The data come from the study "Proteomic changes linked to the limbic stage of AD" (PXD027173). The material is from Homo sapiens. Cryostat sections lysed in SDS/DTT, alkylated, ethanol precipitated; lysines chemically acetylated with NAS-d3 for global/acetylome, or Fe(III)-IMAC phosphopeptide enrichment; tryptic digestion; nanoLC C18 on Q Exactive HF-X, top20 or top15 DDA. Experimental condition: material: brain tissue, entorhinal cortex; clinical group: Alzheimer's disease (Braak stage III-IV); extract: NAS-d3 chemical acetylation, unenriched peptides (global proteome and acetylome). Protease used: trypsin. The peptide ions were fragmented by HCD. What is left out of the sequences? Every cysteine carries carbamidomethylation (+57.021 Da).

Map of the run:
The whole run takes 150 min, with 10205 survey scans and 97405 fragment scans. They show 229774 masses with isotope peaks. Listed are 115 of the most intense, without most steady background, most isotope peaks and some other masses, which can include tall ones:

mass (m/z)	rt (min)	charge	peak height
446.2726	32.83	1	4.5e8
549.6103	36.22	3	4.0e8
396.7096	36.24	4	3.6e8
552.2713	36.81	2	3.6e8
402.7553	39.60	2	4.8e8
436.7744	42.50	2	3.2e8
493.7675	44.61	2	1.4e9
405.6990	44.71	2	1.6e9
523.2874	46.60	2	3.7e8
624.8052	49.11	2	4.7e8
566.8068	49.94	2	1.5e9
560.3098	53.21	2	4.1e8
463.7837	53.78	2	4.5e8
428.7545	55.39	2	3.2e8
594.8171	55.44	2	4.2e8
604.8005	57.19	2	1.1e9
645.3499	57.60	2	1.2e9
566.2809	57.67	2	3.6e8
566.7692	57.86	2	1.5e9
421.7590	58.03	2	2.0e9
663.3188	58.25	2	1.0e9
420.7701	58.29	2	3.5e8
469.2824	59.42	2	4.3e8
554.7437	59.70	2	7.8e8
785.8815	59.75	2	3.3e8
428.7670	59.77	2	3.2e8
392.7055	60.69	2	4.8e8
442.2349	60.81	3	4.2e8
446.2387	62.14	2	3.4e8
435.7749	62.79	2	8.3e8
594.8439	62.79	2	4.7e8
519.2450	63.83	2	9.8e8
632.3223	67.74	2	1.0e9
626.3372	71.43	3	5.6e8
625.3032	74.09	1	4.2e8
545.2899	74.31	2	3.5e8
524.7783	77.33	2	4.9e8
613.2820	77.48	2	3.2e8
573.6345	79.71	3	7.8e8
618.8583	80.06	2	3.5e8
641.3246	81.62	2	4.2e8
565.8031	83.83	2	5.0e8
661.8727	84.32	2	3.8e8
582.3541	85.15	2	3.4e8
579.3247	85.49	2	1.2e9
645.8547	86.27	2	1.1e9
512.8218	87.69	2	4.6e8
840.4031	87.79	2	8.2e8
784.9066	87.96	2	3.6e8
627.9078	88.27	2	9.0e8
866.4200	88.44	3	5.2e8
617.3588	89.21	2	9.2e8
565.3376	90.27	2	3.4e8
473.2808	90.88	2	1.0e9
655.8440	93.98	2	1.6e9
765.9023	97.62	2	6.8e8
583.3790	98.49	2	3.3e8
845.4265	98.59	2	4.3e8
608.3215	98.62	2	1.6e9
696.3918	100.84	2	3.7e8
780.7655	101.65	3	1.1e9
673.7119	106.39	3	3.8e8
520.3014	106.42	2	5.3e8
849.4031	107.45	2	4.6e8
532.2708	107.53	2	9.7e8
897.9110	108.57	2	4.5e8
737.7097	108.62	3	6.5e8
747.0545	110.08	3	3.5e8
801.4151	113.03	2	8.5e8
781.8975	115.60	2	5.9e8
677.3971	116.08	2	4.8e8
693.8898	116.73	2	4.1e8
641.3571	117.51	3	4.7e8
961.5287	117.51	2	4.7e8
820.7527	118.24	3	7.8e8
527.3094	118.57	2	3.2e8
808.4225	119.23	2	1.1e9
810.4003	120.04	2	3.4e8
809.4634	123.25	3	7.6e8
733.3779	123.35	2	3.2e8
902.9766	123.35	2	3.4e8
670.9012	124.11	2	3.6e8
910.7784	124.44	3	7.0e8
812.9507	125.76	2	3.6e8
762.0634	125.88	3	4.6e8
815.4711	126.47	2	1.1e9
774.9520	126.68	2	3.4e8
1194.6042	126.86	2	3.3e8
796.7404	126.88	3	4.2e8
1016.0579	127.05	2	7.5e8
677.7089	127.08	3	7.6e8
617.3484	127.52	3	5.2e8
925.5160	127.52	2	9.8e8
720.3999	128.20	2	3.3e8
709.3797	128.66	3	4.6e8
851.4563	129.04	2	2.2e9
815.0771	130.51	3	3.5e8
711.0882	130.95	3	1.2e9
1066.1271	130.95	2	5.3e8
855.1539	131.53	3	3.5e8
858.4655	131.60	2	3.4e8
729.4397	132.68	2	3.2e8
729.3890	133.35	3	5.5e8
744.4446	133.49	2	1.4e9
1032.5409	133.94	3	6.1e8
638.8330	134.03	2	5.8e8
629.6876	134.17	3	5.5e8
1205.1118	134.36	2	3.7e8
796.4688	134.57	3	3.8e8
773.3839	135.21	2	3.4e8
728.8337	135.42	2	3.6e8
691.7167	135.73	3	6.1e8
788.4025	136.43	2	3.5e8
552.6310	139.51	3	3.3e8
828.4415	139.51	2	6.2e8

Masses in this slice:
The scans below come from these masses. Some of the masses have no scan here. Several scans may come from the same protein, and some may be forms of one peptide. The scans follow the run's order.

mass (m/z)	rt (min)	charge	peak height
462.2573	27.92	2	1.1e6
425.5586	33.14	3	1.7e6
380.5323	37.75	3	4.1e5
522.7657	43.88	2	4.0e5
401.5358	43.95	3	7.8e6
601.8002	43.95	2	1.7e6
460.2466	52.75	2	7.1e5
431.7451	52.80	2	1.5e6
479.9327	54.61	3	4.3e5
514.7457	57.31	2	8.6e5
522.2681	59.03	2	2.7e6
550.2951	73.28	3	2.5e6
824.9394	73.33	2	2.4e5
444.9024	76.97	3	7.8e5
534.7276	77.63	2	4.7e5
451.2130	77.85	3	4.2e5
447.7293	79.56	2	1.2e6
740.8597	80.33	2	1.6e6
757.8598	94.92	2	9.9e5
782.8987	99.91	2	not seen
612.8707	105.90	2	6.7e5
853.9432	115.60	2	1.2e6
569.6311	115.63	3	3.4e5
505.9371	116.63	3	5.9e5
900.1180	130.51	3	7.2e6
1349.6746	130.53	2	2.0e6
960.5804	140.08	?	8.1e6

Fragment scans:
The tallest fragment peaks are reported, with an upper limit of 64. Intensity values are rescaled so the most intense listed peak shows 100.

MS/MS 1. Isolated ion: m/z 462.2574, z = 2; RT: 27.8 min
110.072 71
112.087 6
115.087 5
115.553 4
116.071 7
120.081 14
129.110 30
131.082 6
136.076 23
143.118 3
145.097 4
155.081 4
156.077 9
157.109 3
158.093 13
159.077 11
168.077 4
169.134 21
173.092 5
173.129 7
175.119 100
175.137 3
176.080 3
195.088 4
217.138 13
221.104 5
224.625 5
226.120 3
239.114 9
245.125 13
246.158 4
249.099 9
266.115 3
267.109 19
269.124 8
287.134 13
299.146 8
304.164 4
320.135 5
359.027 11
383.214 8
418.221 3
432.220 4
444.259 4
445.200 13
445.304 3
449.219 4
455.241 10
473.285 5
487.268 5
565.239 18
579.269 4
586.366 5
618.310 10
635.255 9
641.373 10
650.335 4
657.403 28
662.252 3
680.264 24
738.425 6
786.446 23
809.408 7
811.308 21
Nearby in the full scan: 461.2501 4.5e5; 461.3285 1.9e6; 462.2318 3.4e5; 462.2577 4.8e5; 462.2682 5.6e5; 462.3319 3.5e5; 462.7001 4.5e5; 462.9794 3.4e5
What each peak is: y1+ +R 175.119, y4+ +LQG 473.285, y5+ +L 586.366, y6+ +A 657.403, y7+ +E 786.446, b2+ +HE 267.109, b4++ +AL 226.120, y1-H2O+ 157.109, y1-NH3+ 158.093, b2-H2O+ 249.099, b3-H2O+ 320.135, a2+ 239.114, imm(H) 110.072, imm(R-NH3) 112.087
Match: HEALLQGR
Chance of being right: 99%

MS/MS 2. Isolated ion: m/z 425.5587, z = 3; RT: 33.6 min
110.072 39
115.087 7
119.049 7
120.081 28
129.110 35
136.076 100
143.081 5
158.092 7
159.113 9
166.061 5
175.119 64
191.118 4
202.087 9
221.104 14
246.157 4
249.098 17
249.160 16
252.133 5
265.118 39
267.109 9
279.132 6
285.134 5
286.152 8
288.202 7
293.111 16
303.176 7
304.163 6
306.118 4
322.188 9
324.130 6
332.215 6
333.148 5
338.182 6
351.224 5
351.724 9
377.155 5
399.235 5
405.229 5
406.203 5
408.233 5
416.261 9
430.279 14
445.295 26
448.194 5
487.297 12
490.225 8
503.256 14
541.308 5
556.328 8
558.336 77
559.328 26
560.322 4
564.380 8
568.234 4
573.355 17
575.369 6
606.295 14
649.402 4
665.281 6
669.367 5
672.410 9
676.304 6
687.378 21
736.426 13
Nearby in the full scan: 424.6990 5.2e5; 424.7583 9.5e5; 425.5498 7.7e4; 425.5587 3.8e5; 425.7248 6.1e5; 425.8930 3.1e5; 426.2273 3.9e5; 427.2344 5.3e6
What each peak is: y1+ +R 175.119, y2+ +A 246.157, y4+ +AL 430.279, y5+ +E 559.328, y6+ +L 672.410, y7++ +H 405.229, b2+ +EH 267.109, y1-NH3+ 158.092, y5-H2O+ 541.308, b2-H2O+ 249.098, b3-H2O+ 377.155, b4-H2O+ 448.194, int. AHL 322.188, imm(H) 110.072
Match: EHQAHLEALAR
Chance of being right: 99%
Probably mixed in: YEAAIQR (2+), giving y2+ 303.176, y3+ 416.261, y4+ 487.297, y5+ 558.336, y6+ 687.378

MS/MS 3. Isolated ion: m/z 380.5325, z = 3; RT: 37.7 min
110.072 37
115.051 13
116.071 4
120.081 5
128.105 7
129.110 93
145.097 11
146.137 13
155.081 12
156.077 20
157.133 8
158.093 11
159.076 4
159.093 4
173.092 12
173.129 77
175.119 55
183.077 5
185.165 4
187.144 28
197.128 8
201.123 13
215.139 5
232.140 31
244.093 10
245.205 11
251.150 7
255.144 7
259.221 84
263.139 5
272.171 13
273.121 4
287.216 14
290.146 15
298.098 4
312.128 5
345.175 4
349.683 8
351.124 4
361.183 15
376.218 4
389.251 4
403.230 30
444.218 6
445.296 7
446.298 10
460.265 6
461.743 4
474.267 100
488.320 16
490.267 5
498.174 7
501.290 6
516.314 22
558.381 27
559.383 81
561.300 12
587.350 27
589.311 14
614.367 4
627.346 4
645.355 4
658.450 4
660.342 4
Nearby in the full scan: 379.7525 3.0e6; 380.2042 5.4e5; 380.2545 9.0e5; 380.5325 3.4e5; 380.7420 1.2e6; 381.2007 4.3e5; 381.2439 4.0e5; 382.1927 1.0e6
What each peak is: y1+ +R 175.119, y2+ +D 290.146, y3+ +L 403.230, y4+ +S 490.267, y5+ +A 561.300, y6++ +H 349.683, y1-NH3+ 158.093, y2-NH3+ 273.121, y8-NH3++ 461.743, b2-H2O+ 183.077, a2+ 173.092, imm(H) 110.072
Match: EAQLHASLDR
Chance of being right: 99%

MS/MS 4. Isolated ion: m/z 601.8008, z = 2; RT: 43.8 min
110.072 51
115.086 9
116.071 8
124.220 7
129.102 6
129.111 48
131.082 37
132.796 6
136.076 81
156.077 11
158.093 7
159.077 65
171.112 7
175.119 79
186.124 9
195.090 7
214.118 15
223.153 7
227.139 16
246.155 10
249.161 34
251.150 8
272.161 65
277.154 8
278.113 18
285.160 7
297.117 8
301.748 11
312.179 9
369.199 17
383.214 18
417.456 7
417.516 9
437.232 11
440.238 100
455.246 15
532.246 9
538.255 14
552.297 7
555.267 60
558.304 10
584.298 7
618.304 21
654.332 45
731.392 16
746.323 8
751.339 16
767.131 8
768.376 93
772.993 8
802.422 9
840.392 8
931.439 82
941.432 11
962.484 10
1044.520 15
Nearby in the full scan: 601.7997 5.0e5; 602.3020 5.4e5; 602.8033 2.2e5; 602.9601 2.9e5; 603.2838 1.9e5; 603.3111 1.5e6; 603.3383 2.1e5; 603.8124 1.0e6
What each peak is: y1+ +R 175.119, y2+ +H 312.179, y3+ +G 369.199, y4+ +A 440.238, y5+ +D 555.267, y6+ +V 654.332, y7+ +N 768.376, y8+ +Y 931.439, y9+ +L 1044.520, b2+ +SA 159.077, b3+ +L 272.161, y1-NH3+ 158.093, b5-NH3+ 532.246, a2+ 131.082, int. NV-CO 186.124, int. NV 214.118, int. LY-CO 249.161, int. LY 277.154, int. YN 278.113, imm(H) 110.072, imm(Y) 136.076
Match: SALYNVDAGHR
Chance of being right: 99%

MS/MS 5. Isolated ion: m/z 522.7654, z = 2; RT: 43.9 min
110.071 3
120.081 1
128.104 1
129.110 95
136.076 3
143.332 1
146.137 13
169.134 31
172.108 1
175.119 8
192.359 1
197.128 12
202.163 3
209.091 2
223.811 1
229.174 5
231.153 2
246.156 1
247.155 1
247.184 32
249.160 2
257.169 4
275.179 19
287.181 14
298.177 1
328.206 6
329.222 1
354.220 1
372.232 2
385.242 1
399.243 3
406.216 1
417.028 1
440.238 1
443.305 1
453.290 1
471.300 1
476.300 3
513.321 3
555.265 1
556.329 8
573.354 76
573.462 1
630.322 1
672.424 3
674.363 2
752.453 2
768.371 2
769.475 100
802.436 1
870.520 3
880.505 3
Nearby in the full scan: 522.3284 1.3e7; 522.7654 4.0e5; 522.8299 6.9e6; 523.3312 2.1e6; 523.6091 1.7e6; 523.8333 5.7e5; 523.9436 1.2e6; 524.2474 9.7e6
Against scan 4, the neutral mass is about 158.07 Da lighter. The peaks in common include scan 4's y1+, y4+, y5+ and y7+.
What each peak is: y1+ +R 175.119, y4+ +AGH 440.238, y5+ +D 555.265, y7+ +NV 768.371, a2+ 249.160, imm(H) 110.071, imm(Y) 136.076
Match: LYNVDAGHR
Chance of being right: 55%

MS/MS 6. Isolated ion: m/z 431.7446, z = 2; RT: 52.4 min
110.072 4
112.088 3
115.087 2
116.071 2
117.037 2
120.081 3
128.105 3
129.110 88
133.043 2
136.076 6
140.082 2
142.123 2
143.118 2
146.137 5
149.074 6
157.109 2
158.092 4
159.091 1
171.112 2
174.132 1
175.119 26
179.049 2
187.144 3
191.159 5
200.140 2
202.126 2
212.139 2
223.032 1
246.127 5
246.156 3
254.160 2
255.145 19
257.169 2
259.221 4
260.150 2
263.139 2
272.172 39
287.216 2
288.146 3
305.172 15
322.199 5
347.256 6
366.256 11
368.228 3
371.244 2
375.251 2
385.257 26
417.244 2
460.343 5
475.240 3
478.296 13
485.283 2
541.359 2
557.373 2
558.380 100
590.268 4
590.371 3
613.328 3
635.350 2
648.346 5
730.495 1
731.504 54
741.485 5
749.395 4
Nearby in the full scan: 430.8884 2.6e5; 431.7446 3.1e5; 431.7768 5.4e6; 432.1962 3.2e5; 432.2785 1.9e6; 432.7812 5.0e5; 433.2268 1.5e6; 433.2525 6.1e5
What each peak is: y1+ +R 175.119, y2+ +P 272.172, y3+ +V 371.244, y4+ +N 485.283, y5+ +Y 648.346, y6+ +T 749.395, y1-H2O+ 157.109, y1-NH3+ 158.092, y2-H2O+ 254.160, y2-NH3+ 255.145, a2+ 187.144, imm(R-NH3) 112.088, imm(Y) 136.076
Match: ITYNVPR
Chance of being right: 99%

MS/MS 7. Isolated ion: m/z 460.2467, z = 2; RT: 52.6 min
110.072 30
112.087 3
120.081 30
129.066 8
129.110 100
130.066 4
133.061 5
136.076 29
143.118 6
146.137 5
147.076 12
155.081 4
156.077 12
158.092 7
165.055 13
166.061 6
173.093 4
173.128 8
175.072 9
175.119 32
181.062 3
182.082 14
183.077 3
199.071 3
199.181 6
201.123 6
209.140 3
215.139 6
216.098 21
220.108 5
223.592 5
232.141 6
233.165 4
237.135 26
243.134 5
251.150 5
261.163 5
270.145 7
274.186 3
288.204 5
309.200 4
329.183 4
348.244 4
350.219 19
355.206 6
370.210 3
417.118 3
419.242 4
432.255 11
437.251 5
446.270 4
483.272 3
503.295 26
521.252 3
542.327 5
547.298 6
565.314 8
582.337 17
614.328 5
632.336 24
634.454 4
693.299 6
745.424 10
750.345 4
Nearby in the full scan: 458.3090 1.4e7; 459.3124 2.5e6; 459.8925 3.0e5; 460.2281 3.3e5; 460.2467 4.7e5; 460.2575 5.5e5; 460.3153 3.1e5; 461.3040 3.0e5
What each peak is: y1+ +R 175.119, y2+ +G 232.141, y4+ +SL 432.255, y5+ +A 503.295, y6+ +E 632.336, y7+ +L 745.424, b2+ +SS 175.072, y1-NH3+ 158.092, y6-H2O+ 614.328, b3-H2O+ 270.145, a2+ 147.076, int. ASLG 329.183, imm(R-NH3) 112.087
Match: SSLEASLGR
Chance of being right: 99%

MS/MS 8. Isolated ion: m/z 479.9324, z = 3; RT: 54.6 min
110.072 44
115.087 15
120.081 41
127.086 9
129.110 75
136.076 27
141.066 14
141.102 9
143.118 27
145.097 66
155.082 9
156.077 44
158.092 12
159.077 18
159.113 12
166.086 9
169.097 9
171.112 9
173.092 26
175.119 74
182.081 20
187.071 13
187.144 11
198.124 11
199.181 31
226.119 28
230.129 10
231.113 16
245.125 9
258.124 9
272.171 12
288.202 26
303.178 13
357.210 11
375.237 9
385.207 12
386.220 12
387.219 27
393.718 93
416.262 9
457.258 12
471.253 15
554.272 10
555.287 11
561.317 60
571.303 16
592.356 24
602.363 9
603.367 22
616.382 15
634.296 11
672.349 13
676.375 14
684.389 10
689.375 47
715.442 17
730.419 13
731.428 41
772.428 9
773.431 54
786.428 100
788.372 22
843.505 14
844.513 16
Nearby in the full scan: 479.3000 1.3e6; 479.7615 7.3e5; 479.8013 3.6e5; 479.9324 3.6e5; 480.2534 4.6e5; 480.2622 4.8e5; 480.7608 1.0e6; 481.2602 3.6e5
What each peak is: y1+ +R 175.119, y3+ +AG 303.178, y4+ +I 416.262, y6+ +SI 616.382, y7+ +V 715.442, y8+ +Q 843.505, y1-NH3+ 158.092, a2+ 187.144, imm(H) 110.072
Match: ITENHQVSIIAGR
Chance of being right: 85%

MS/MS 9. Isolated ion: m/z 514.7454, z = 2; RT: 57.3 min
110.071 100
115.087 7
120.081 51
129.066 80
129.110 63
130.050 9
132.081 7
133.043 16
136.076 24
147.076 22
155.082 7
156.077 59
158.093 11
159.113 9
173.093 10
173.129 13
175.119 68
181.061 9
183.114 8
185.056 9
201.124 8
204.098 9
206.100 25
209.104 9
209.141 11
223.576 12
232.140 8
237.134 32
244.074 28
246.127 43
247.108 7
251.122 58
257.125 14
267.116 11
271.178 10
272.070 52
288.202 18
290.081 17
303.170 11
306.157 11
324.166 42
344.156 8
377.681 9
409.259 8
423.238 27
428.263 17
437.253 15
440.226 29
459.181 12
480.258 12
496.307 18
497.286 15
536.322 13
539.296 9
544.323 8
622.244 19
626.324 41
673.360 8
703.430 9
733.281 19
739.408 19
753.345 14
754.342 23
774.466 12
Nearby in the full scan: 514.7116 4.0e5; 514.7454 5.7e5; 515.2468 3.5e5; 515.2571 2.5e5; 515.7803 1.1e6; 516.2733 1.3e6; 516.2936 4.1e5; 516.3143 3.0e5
What each peak is: y1+ +Q 147.076, y2+ +G 204.098, y3+ +V 303.170, y4+ +H 440.226, y5+ +V 539.296, y6+ +S 626.324, y7+ +I 739.408, b2+ +EC 290.081, y1-H2O+ 129.066, y1-NH3+ 130.050, b2-H2O+ 272.070, int. SVH-H2O 306.157, int. SVH 324.166, int. SVHV 423.238, int. ISVH 437.253, imm(H) 110.071, imm(C(cam)) 133.043
Match: ECISVHVGQ
Chance of being right: 99%

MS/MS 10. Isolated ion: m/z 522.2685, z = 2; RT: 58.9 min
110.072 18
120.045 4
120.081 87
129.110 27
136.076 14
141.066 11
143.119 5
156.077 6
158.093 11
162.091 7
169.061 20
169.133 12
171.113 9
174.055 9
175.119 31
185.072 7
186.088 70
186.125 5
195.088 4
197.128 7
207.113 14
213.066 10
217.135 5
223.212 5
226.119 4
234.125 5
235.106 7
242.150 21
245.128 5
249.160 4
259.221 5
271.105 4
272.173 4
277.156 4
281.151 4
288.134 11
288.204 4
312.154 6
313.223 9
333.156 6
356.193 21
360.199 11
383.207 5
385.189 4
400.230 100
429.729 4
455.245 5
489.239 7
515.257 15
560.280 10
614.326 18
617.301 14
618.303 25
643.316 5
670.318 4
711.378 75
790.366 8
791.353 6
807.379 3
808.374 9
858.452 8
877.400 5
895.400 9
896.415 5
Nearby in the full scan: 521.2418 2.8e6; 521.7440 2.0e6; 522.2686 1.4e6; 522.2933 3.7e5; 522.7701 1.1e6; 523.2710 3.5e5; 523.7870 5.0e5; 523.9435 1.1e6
What each peak is: y1+ +R 175.119, y3+ +PQ 400.230, y4+ +D 515.257, y5+ +V 614.326, y6+ +P 711.378, y6++ 356.193, y7+ +F 858.452, y7++ 429.729, b2+ +AN 186.088, b3+ +F 333.156, y3-NH3+ 383.207, b2-NH3+ 169.061, a2+ 158.093, int. PV-CO 169.133, int. PV 197.128, int. FP-CO 217.135, int. PQ 226.119, int. FP 245.128, int. PVD 312.154, imm(F) 120.081
Match: ANFPVDPQR
Chance of being right: 99%

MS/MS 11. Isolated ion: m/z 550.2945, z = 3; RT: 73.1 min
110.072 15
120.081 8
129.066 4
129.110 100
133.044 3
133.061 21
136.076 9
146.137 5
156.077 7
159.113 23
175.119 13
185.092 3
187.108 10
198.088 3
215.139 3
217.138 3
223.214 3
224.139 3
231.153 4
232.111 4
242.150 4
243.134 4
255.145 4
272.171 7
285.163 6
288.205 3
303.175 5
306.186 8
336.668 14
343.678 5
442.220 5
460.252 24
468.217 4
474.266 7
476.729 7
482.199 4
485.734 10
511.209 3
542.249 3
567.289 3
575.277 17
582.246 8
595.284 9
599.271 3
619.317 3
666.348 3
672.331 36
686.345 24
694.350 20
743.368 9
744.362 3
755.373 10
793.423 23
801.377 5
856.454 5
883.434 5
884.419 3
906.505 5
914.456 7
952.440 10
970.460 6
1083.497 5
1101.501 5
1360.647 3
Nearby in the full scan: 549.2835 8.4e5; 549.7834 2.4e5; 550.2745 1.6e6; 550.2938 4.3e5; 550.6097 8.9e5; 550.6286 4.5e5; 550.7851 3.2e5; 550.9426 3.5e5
What each peak is: y1+ +R 175.119, y2+ +P 272.171, y4+ +TS 460.252, y5+ +D 575.277, y6+ +P 672.331, y6++ 336.668, y7+ +A 743.368, y8+ +I 856.454, b5+ 482.199, b6+ +L 595.284, b7+ +V 694.350, b8+ +V 793.423, b9+ +I 906.505, y2-NH3+ 255.145, a6+ 567.289, imm(H) 110.072
Match: ASEHGLVVIAPDTSPR
Chance of being right: 99%

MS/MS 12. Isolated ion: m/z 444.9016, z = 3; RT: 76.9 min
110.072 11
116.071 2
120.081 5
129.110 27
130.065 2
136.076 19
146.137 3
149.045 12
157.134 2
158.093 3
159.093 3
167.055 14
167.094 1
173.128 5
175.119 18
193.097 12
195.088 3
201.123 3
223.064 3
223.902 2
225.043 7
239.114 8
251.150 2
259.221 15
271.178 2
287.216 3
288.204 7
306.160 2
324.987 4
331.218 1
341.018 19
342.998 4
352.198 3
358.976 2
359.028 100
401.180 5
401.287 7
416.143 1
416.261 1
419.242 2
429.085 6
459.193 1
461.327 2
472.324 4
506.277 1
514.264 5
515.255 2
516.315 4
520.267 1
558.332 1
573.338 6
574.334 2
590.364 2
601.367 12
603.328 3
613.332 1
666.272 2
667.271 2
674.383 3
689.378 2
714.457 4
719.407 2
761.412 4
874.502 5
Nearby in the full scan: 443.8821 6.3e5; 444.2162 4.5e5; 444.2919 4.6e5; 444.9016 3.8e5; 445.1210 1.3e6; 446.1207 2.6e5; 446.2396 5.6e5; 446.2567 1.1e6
What each peak is: y1+ +R 175.119, y2+ +L 288.204, y3+ +L 401.287, y4+ +D 516.315, y5+ +G 573.338, y6+ +T 674.383, y7+ +S 761.412, y8+ +L 874.502, y9++ +H 506.277, b4+ 459.193, y1-NH3+ 158.093, y2-NH3+ 271.178, a2+ 193.097, int. THL 352.198, imm(H) 110.072, imm(Y) 136.076
Match: GYTHLSTGDLLR
Chance of being right: 99%

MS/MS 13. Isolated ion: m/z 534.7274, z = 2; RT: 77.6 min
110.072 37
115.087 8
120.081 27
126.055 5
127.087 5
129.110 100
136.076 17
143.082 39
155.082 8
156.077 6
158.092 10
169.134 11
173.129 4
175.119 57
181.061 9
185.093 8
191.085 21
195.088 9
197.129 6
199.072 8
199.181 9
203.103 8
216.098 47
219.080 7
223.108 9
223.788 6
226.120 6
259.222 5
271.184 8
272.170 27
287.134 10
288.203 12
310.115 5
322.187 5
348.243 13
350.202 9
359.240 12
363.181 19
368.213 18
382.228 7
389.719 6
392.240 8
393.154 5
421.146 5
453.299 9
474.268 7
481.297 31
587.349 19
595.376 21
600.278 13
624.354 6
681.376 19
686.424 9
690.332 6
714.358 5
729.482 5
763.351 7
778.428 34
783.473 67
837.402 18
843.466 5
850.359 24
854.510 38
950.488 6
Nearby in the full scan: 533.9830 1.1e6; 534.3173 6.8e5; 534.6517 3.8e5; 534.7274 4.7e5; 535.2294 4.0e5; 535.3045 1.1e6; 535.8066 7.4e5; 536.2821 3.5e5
What each peak is: y1+ +R 175.119, y4+ +YFD 600.278, b2+ +SM 219.080, y1-NH3+ 158.092, a2+ 191.085, imm(F) 120.081, imm(Y) 136.076
Match: SMSYYFDR
Chance of being right: 65%

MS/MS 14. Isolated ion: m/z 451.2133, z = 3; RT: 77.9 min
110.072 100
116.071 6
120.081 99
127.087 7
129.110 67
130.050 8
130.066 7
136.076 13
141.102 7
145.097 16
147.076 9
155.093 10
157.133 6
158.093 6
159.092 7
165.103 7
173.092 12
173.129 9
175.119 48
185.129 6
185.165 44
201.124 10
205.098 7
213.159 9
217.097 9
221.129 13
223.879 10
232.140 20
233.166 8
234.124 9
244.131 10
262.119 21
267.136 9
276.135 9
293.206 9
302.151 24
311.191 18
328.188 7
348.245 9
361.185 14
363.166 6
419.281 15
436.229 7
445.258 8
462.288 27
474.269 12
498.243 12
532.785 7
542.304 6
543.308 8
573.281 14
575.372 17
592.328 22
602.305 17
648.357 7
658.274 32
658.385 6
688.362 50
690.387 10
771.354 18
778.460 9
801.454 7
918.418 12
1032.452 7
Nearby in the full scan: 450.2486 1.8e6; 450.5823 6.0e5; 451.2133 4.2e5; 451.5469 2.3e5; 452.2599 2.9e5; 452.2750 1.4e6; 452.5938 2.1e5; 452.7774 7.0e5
What each peak is: y1+ +R 175.119, y2+ +G 232.140, y3+ +E 361.185, y4+ +H 498.243, y5+ +C 658.274, y6+ +L 771.354, y7+ +F 918.418, b2+ +AT 173.092, y1-NH3+ 158.093, b3-H2O+ 302.151, a2+ 145.097, int. TFN 363.166, imm(H) 110.072, imm(F) 120.081
Match: ATFNFLCHEGR
Chance of being right: 99%

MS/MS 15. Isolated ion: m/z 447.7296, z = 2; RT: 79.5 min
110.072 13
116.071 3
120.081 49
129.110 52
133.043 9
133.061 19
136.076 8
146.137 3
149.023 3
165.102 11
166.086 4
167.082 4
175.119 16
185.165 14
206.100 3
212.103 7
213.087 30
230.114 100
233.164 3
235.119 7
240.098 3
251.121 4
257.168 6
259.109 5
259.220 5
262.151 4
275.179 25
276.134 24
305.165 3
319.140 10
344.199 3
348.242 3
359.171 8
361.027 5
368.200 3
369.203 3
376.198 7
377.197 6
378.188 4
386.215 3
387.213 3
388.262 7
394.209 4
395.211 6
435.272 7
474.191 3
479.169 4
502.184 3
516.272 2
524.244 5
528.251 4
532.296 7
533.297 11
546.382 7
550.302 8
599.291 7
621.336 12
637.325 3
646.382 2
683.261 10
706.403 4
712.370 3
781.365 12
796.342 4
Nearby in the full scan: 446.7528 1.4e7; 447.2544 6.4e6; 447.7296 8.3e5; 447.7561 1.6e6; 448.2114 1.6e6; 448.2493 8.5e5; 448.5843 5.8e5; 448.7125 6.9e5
What each peak is: y1+ +R 175.119, y3+ +LF 435.272, y4+ +D 550.302, y5+ +A 621.336, y6+ +C 781.365, imm(F) 120.081, imm(C(cam)) 133.043
Match: LCADLFR
Chance of being right: 60%
Competing matches: ICADLFR 40%
These differ only by I and L, which have the same mass.

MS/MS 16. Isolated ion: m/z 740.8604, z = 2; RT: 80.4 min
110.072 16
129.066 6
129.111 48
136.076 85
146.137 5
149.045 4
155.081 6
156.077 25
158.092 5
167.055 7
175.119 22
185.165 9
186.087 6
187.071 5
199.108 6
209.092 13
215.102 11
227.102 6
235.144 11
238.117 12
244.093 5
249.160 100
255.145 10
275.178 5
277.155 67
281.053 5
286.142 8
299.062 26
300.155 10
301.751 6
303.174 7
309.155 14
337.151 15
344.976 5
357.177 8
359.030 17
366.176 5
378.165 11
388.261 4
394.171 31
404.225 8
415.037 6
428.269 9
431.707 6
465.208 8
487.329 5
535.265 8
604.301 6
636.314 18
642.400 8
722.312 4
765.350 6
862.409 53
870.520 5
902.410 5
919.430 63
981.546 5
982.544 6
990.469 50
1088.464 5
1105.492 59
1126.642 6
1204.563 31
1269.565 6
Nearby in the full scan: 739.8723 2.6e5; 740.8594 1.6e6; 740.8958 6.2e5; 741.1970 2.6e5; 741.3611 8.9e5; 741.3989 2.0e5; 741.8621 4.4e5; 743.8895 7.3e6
What each peak is: y1+ +R 175.119, y2+ +Q 303.174, y3+ +T 404.225, y4+ +M 535.265, y5+ +T 636.314, y6+ +E 765.350, y7+ +P 862.409, y7++ 431.707, y8+ +G 919.430, y9+ +A 990.469, y10+ +D 1105.492, y11+ +V 1204.563, b2+ +LY 277.155, y1-NH3+ 158.092, y8-NH3+ 902.410, y10-NH3+ 1088.464, a2+ 249.160, int. AG 129.066, int. GP 155.081, int. DA 187.071, int. PE-CO 199.108, int. PE-H2O 209.092, int. VD 215.102, int. PE 227.102, int. DAG 244.093, int. VDA 286.142, int. YVD 378.165, imm(Y) 136.076
Match: LYVDAGPETMTQR
Chance of being right: 99%

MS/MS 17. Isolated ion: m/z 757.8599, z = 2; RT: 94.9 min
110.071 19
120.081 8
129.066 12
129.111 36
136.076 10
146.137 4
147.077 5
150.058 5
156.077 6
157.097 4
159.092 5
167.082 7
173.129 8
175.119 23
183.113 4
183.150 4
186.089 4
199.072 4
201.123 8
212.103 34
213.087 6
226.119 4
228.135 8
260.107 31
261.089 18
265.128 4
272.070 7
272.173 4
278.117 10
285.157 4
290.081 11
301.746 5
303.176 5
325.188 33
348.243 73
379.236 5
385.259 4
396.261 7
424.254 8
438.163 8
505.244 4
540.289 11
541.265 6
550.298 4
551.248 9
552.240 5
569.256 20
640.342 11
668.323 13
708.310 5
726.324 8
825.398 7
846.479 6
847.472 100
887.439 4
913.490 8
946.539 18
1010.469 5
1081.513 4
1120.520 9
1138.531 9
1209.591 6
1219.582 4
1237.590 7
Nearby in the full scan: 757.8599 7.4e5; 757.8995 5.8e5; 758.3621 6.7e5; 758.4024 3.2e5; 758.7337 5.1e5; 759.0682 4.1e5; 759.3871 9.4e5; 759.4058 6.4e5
What each peak is: y1+ +M 150.058, y2+ +Q 278.117, y5+ +AGV 505.244, b2+ +EC 290.081, b6+ 726.324, b7+ +V 825.398, b9+ +GQ 1010.469, b10+ +A 1081.513, b11+ +G 1138.531, b12+ +V 1237.590, y2-H2O+ 260.107, y2-NH3+ 261.089, b2-H2O+ 272.070, b6-H2O+ 708.310, b11-H2O+ 1120.520, b12-H2O+ 1219.582, imm(H) 110.071
Match: ECISVHVGQAGVQM
Chance of being right: 99%

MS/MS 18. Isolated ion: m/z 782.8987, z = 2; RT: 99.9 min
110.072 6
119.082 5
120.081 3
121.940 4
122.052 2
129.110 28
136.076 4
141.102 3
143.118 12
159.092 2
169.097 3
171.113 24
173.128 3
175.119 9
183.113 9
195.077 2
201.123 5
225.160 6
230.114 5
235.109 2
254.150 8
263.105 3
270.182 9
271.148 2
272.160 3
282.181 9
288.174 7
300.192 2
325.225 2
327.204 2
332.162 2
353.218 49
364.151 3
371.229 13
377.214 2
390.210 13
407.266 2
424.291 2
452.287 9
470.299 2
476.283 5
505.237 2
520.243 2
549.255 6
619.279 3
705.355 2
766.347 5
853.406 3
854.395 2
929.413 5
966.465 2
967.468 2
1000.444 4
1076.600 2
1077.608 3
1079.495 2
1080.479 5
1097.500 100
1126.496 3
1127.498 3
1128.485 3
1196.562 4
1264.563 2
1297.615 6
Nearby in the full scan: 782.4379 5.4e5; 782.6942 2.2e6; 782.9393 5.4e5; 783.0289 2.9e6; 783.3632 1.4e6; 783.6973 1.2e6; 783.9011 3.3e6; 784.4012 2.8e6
What each peak is: no ion series assigned
Match: unassigned

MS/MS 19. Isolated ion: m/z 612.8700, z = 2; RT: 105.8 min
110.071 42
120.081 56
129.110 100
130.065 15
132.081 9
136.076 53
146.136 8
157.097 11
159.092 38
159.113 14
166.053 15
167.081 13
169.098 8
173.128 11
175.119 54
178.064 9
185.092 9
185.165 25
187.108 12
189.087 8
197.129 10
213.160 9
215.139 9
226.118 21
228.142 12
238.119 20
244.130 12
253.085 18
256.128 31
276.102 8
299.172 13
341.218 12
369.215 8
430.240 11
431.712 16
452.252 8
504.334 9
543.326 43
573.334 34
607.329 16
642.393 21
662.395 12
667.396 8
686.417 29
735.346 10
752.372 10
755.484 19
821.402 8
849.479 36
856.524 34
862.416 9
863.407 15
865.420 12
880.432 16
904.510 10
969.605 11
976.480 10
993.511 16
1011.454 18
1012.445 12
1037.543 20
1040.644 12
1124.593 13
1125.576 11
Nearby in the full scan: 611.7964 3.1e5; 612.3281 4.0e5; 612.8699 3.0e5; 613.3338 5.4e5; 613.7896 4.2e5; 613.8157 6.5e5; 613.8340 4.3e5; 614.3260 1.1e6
What each peak is: y1+ +R 175.119, y5+ 543.326, y6+ +V 642.393, y7+ +L 755.484, y8+ +T 856.524, y9+ +L 969.605, y10+ +A 1040.644, b2+ +PS 185.092, b3+ +A 256.128, b4+ +L 369.215, b2-H2O+ 167.081, b3-H2O+ 238.119, b5-H2O+ 452.252, a2+ 157.097, a4+ 341.218
Match: PSALTLVPITGR
Chance of being right: 99%

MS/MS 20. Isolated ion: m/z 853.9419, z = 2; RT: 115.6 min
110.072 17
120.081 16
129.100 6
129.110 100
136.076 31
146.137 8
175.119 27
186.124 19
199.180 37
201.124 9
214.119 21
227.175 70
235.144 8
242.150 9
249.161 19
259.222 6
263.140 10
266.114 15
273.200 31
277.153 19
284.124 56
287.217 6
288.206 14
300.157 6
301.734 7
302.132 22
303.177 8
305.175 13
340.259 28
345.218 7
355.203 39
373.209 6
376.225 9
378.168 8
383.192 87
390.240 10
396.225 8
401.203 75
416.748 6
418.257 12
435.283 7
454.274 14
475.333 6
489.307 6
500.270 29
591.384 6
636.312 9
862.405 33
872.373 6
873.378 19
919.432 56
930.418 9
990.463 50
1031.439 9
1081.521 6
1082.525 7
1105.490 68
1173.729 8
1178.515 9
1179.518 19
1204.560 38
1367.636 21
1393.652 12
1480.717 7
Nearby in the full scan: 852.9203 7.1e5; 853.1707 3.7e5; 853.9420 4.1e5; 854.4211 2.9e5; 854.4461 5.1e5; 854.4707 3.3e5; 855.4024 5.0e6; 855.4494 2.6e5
Against scan 16, this peptide measures about 226.16 Da heavier. Recurring here: scan 16's y1+, y2+, y5+, y7+, y8+, y9+, y10+ and y11+.
What each peak is: y1+ +R 175.119, y2+ +Q 303.177, y5+ +TMT 636.312, y7+ +PE 862.405, y8+ +G 919.432, y9+ +A 990.463, y10+ +D 1105.490, y11+ +V 1204.560, y12+ +Y 1367.636, y13+ +L 1480.717, b2+ +LL 227.175, b3+ +L 340.259, a2+ 199.180, int. GPE-H2O 266.114, int. GPE 284.124, int. LYV 376.225, int. YVD 378.168, int. LLY 390.240, int. LLYV 489.307, imm(Y) 136.076
Match: LLLYVDAGPETMTQR
Chance of being right: 99%

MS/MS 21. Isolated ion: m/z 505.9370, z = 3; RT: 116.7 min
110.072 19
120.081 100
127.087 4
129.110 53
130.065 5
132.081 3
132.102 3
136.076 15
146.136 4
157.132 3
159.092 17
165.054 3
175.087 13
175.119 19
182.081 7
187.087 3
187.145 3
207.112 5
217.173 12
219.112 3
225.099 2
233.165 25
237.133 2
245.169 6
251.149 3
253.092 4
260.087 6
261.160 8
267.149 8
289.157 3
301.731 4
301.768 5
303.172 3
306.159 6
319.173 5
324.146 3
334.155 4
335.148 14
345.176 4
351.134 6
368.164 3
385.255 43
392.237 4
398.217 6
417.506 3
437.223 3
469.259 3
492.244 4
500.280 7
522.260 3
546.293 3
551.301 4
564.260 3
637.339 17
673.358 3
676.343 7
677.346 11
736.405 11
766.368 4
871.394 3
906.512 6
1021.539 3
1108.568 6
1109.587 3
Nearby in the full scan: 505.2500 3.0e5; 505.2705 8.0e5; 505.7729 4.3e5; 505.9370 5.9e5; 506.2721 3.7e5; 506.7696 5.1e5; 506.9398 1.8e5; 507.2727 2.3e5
What each peak is: y1+ +R 175.119, y3+ +PL 385.255, y4+ +D 500.280, y5+ +H 637.339, y5++ 319.173, y6+ +V 736.405, y8+ +GL 906.512, y9+ +D 1021.539, y10+ +S 1108.568, b2+ +IF 261.160, a2+ 233.165, int. HD-CO 225.099, int. VH 237.133, int. HD 253.092, int. SDG 260.087, imm(H) 110.072, imm(F) 120.081
Match: IFFSDGLVHDPLR
Chance of being right: 99%

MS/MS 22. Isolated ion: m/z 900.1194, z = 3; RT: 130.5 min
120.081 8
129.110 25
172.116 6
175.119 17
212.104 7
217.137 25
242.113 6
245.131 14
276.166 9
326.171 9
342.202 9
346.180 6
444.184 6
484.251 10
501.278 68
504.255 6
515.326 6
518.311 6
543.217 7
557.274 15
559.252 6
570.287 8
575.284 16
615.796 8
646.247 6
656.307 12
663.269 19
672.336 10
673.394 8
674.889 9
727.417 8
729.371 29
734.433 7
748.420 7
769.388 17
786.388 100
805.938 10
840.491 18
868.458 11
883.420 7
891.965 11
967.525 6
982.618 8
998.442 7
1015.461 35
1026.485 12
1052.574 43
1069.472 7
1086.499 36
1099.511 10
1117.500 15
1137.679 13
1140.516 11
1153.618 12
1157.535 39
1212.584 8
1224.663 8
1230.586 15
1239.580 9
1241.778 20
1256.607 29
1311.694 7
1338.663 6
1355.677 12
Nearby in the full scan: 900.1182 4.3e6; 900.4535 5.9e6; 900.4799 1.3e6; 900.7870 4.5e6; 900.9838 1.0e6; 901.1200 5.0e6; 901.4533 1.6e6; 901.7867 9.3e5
What each peak is: y1+ +R 175.119, y2+ +T 276.166, y4+ +PQ 501.278, y6+ +PM 729.371, y7+ +G 786.388, y9+ +ND 1015.461, y10+ +A 1086.499, y11+ +A 1157.535, y12+ +V 1256.607, y13+ +V 1355.677, b2+ +MI 245.131, b3+ +T 346.180, b5+ +GT 504.255, b6+ +A 575.284, b7+ +P 672.336, b11+ 1117.500, b12+ +I 1230.586, y4-NH3+ 484.251, y9-NH3+ 998.442, y10-NH3+ 1069.472, y11-NH3+ 1140.516, y12-NH3+ 1239.580, b6-H2O+ 557.274, b12-H2O+ 1212.584, a2+ 217.137, int. PLD 326.171, int. PLDGCI 656.307
Match: MITGTAPLDGCILVVAANDGPMPQTR
Chance of being right: 99%

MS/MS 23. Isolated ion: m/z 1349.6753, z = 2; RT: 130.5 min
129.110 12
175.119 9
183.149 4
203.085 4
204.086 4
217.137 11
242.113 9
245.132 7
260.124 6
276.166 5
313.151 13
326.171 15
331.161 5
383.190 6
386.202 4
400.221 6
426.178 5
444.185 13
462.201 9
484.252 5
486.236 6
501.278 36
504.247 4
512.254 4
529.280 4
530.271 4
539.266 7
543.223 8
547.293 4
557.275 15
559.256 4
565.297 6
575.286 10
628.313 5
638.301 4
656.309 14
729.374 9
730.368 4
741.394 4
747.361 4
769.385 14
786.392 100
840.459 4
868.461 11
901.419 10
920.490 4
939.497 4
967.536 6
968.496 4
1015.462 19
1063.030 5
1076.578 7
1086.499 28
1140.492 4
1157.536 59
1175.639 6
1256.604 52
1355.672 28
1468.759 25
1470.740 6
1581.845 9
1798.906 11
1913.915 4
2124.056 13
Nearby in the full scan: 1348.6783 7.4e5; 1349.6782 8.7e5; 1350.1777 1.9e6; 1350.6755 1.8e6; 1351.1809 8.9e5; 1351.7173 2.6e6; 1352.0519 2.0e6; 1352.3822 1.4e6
Same neutral mass as scan 22, in a different charge state and at about the same time. Shared peaks include that scan's y4+, y6+, y7+, y9+, y10+, y11+, y12+ and y13+.
What each peak is: y1+ +R 175.119, y2+ +T 276.166, y4+ +PQ 501.278, y6+ +PM 729.374, y7+ +G 786.392, y8+ +D 901.419, y9+ +N 1015.462, y10+ +A 1086.499, y11+ +A 1157.536, y12+ +V 1256.604, y13+ +V 1355.672, y14+ +L 1468.759, y15+ +I 1581.845, y17+ +GC 1798.906, y18+ +D 1913.915, y20+ +PL 2124.056, b2+ +MI 245.132, b5+ +TGT 504.247, b6+ +A 575.286, y4-NH3+ 484.252, b5-H2O+ 486.236, b6-H2O+ 557.275, a2+ 217.137, a6+ 547.293, int. TGT-H2O 242.113, int. TGT 260.124, int. PLD 326.171, int. TGTA 331.161, int. PLDG 383.190, int. PLDGC 543.223, int. PLDGCI 656.309
Match: MITGTAPLDGCILVVAANDGPMPQTR
Chance of being right: 99%

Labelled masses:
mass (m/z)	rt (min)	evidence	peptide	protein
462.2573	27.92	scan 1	HEALLQGR	CCDC177
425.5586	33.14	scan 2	EHQAHLEALAR	CCDC177
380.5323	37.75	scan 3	EAQLHASLDR	CCDC177
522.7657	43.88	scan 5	LYNVDAGHR (uncertain)	PHB1, if the peptide is right
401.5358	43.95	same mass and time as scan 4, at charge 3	SALYNVDAGHR	PHB1
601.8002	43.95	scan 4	SALYNVDAGHR	PHB1
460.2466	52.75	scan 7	SSLEASLGR	CCDC177
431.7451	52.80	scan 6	ITYNVPR	PITPNM3
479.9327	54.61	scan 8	ITENHQVSIIAGR	TENM2
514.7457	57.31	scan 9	ECISVHVGQ	TUBA4A (or a close relative)
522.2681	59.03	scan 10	ANFPVDPQR	ESD
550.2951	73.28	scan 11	ASEHGLVVIAPDTSPR	ESD
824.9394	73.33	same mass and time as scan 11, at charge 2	ASEHGLVVIAPDTSPR	ESD
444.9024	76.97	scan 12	GYTHLSTGDLLR	AK1
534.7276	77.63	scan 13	SMSYYFDR (uncertain)	FTH1, if the peptide is right
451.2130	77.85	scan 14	ATFNFLCHEGR	NDUFAF3
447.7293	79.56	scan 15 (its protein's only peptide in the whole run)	LCADLFR (I or L uncertain)	HSPA1L (or a close relative) (rests on one peptide)
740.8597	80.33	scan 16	LYVDAGPETMTQR	AK1
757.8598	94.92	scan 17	ECISVHVGQAGVQM	TUBA4A
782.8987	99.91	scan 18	unknown	-
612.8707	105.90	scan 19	PSALTLVPITGR	CCDC177
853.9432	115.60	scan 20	LLLYVDAGPETMTQR	AK1
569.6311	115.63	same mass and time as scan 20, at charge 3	LLLYVDAGPETMTQR	AK1
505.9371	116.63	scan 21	IFFSDGLVHDPLR	PITPNM3
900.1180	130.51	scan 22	MITGTAPLDGCILVVAANDGPMPQTR	TUFM
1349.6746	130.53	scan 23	MITGTAPLDGCILVVAANDGPMPQTR	TUFM
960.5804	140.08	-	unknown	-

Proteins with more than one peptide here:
- Scans 1, 2, 3, 7 and 19: 5 peptides of Coiled-coil domain-containing protein 177 (CCDC177, Q9NQR7). These scans cover residues 290-301, 512-519, 532-540, 580-590 and 697-706 of its 707 residues.
- Scans 6 and 21: 2 peptides of Membrane-associated phosphatidylinositol transfer protein 3 (PITPNM3, Q9BZ71). These scans cover residues 697-703 and 806-818 of its 974 residues.
- Scans 9 and 17: 2 peptides of Tubulin alpha-4A chain (TUBA4A, P68366). These scans cover residues 3-16 of its 448 residues. 1 of the peptides could also come from a close relative.
- Scans 10 and 11: 2 peptides of S-formylglutathione hydrolase (ESD, P10768). These scans cover residues 71-86 and 134-142 of its 282 residues.
- Scans 12, 16 and 20: 3 peptides of Adenylate kinase isoenzyme 1 (AK1, P00568). These scans cover residues 33-44 and 114-128 of its 194 residues.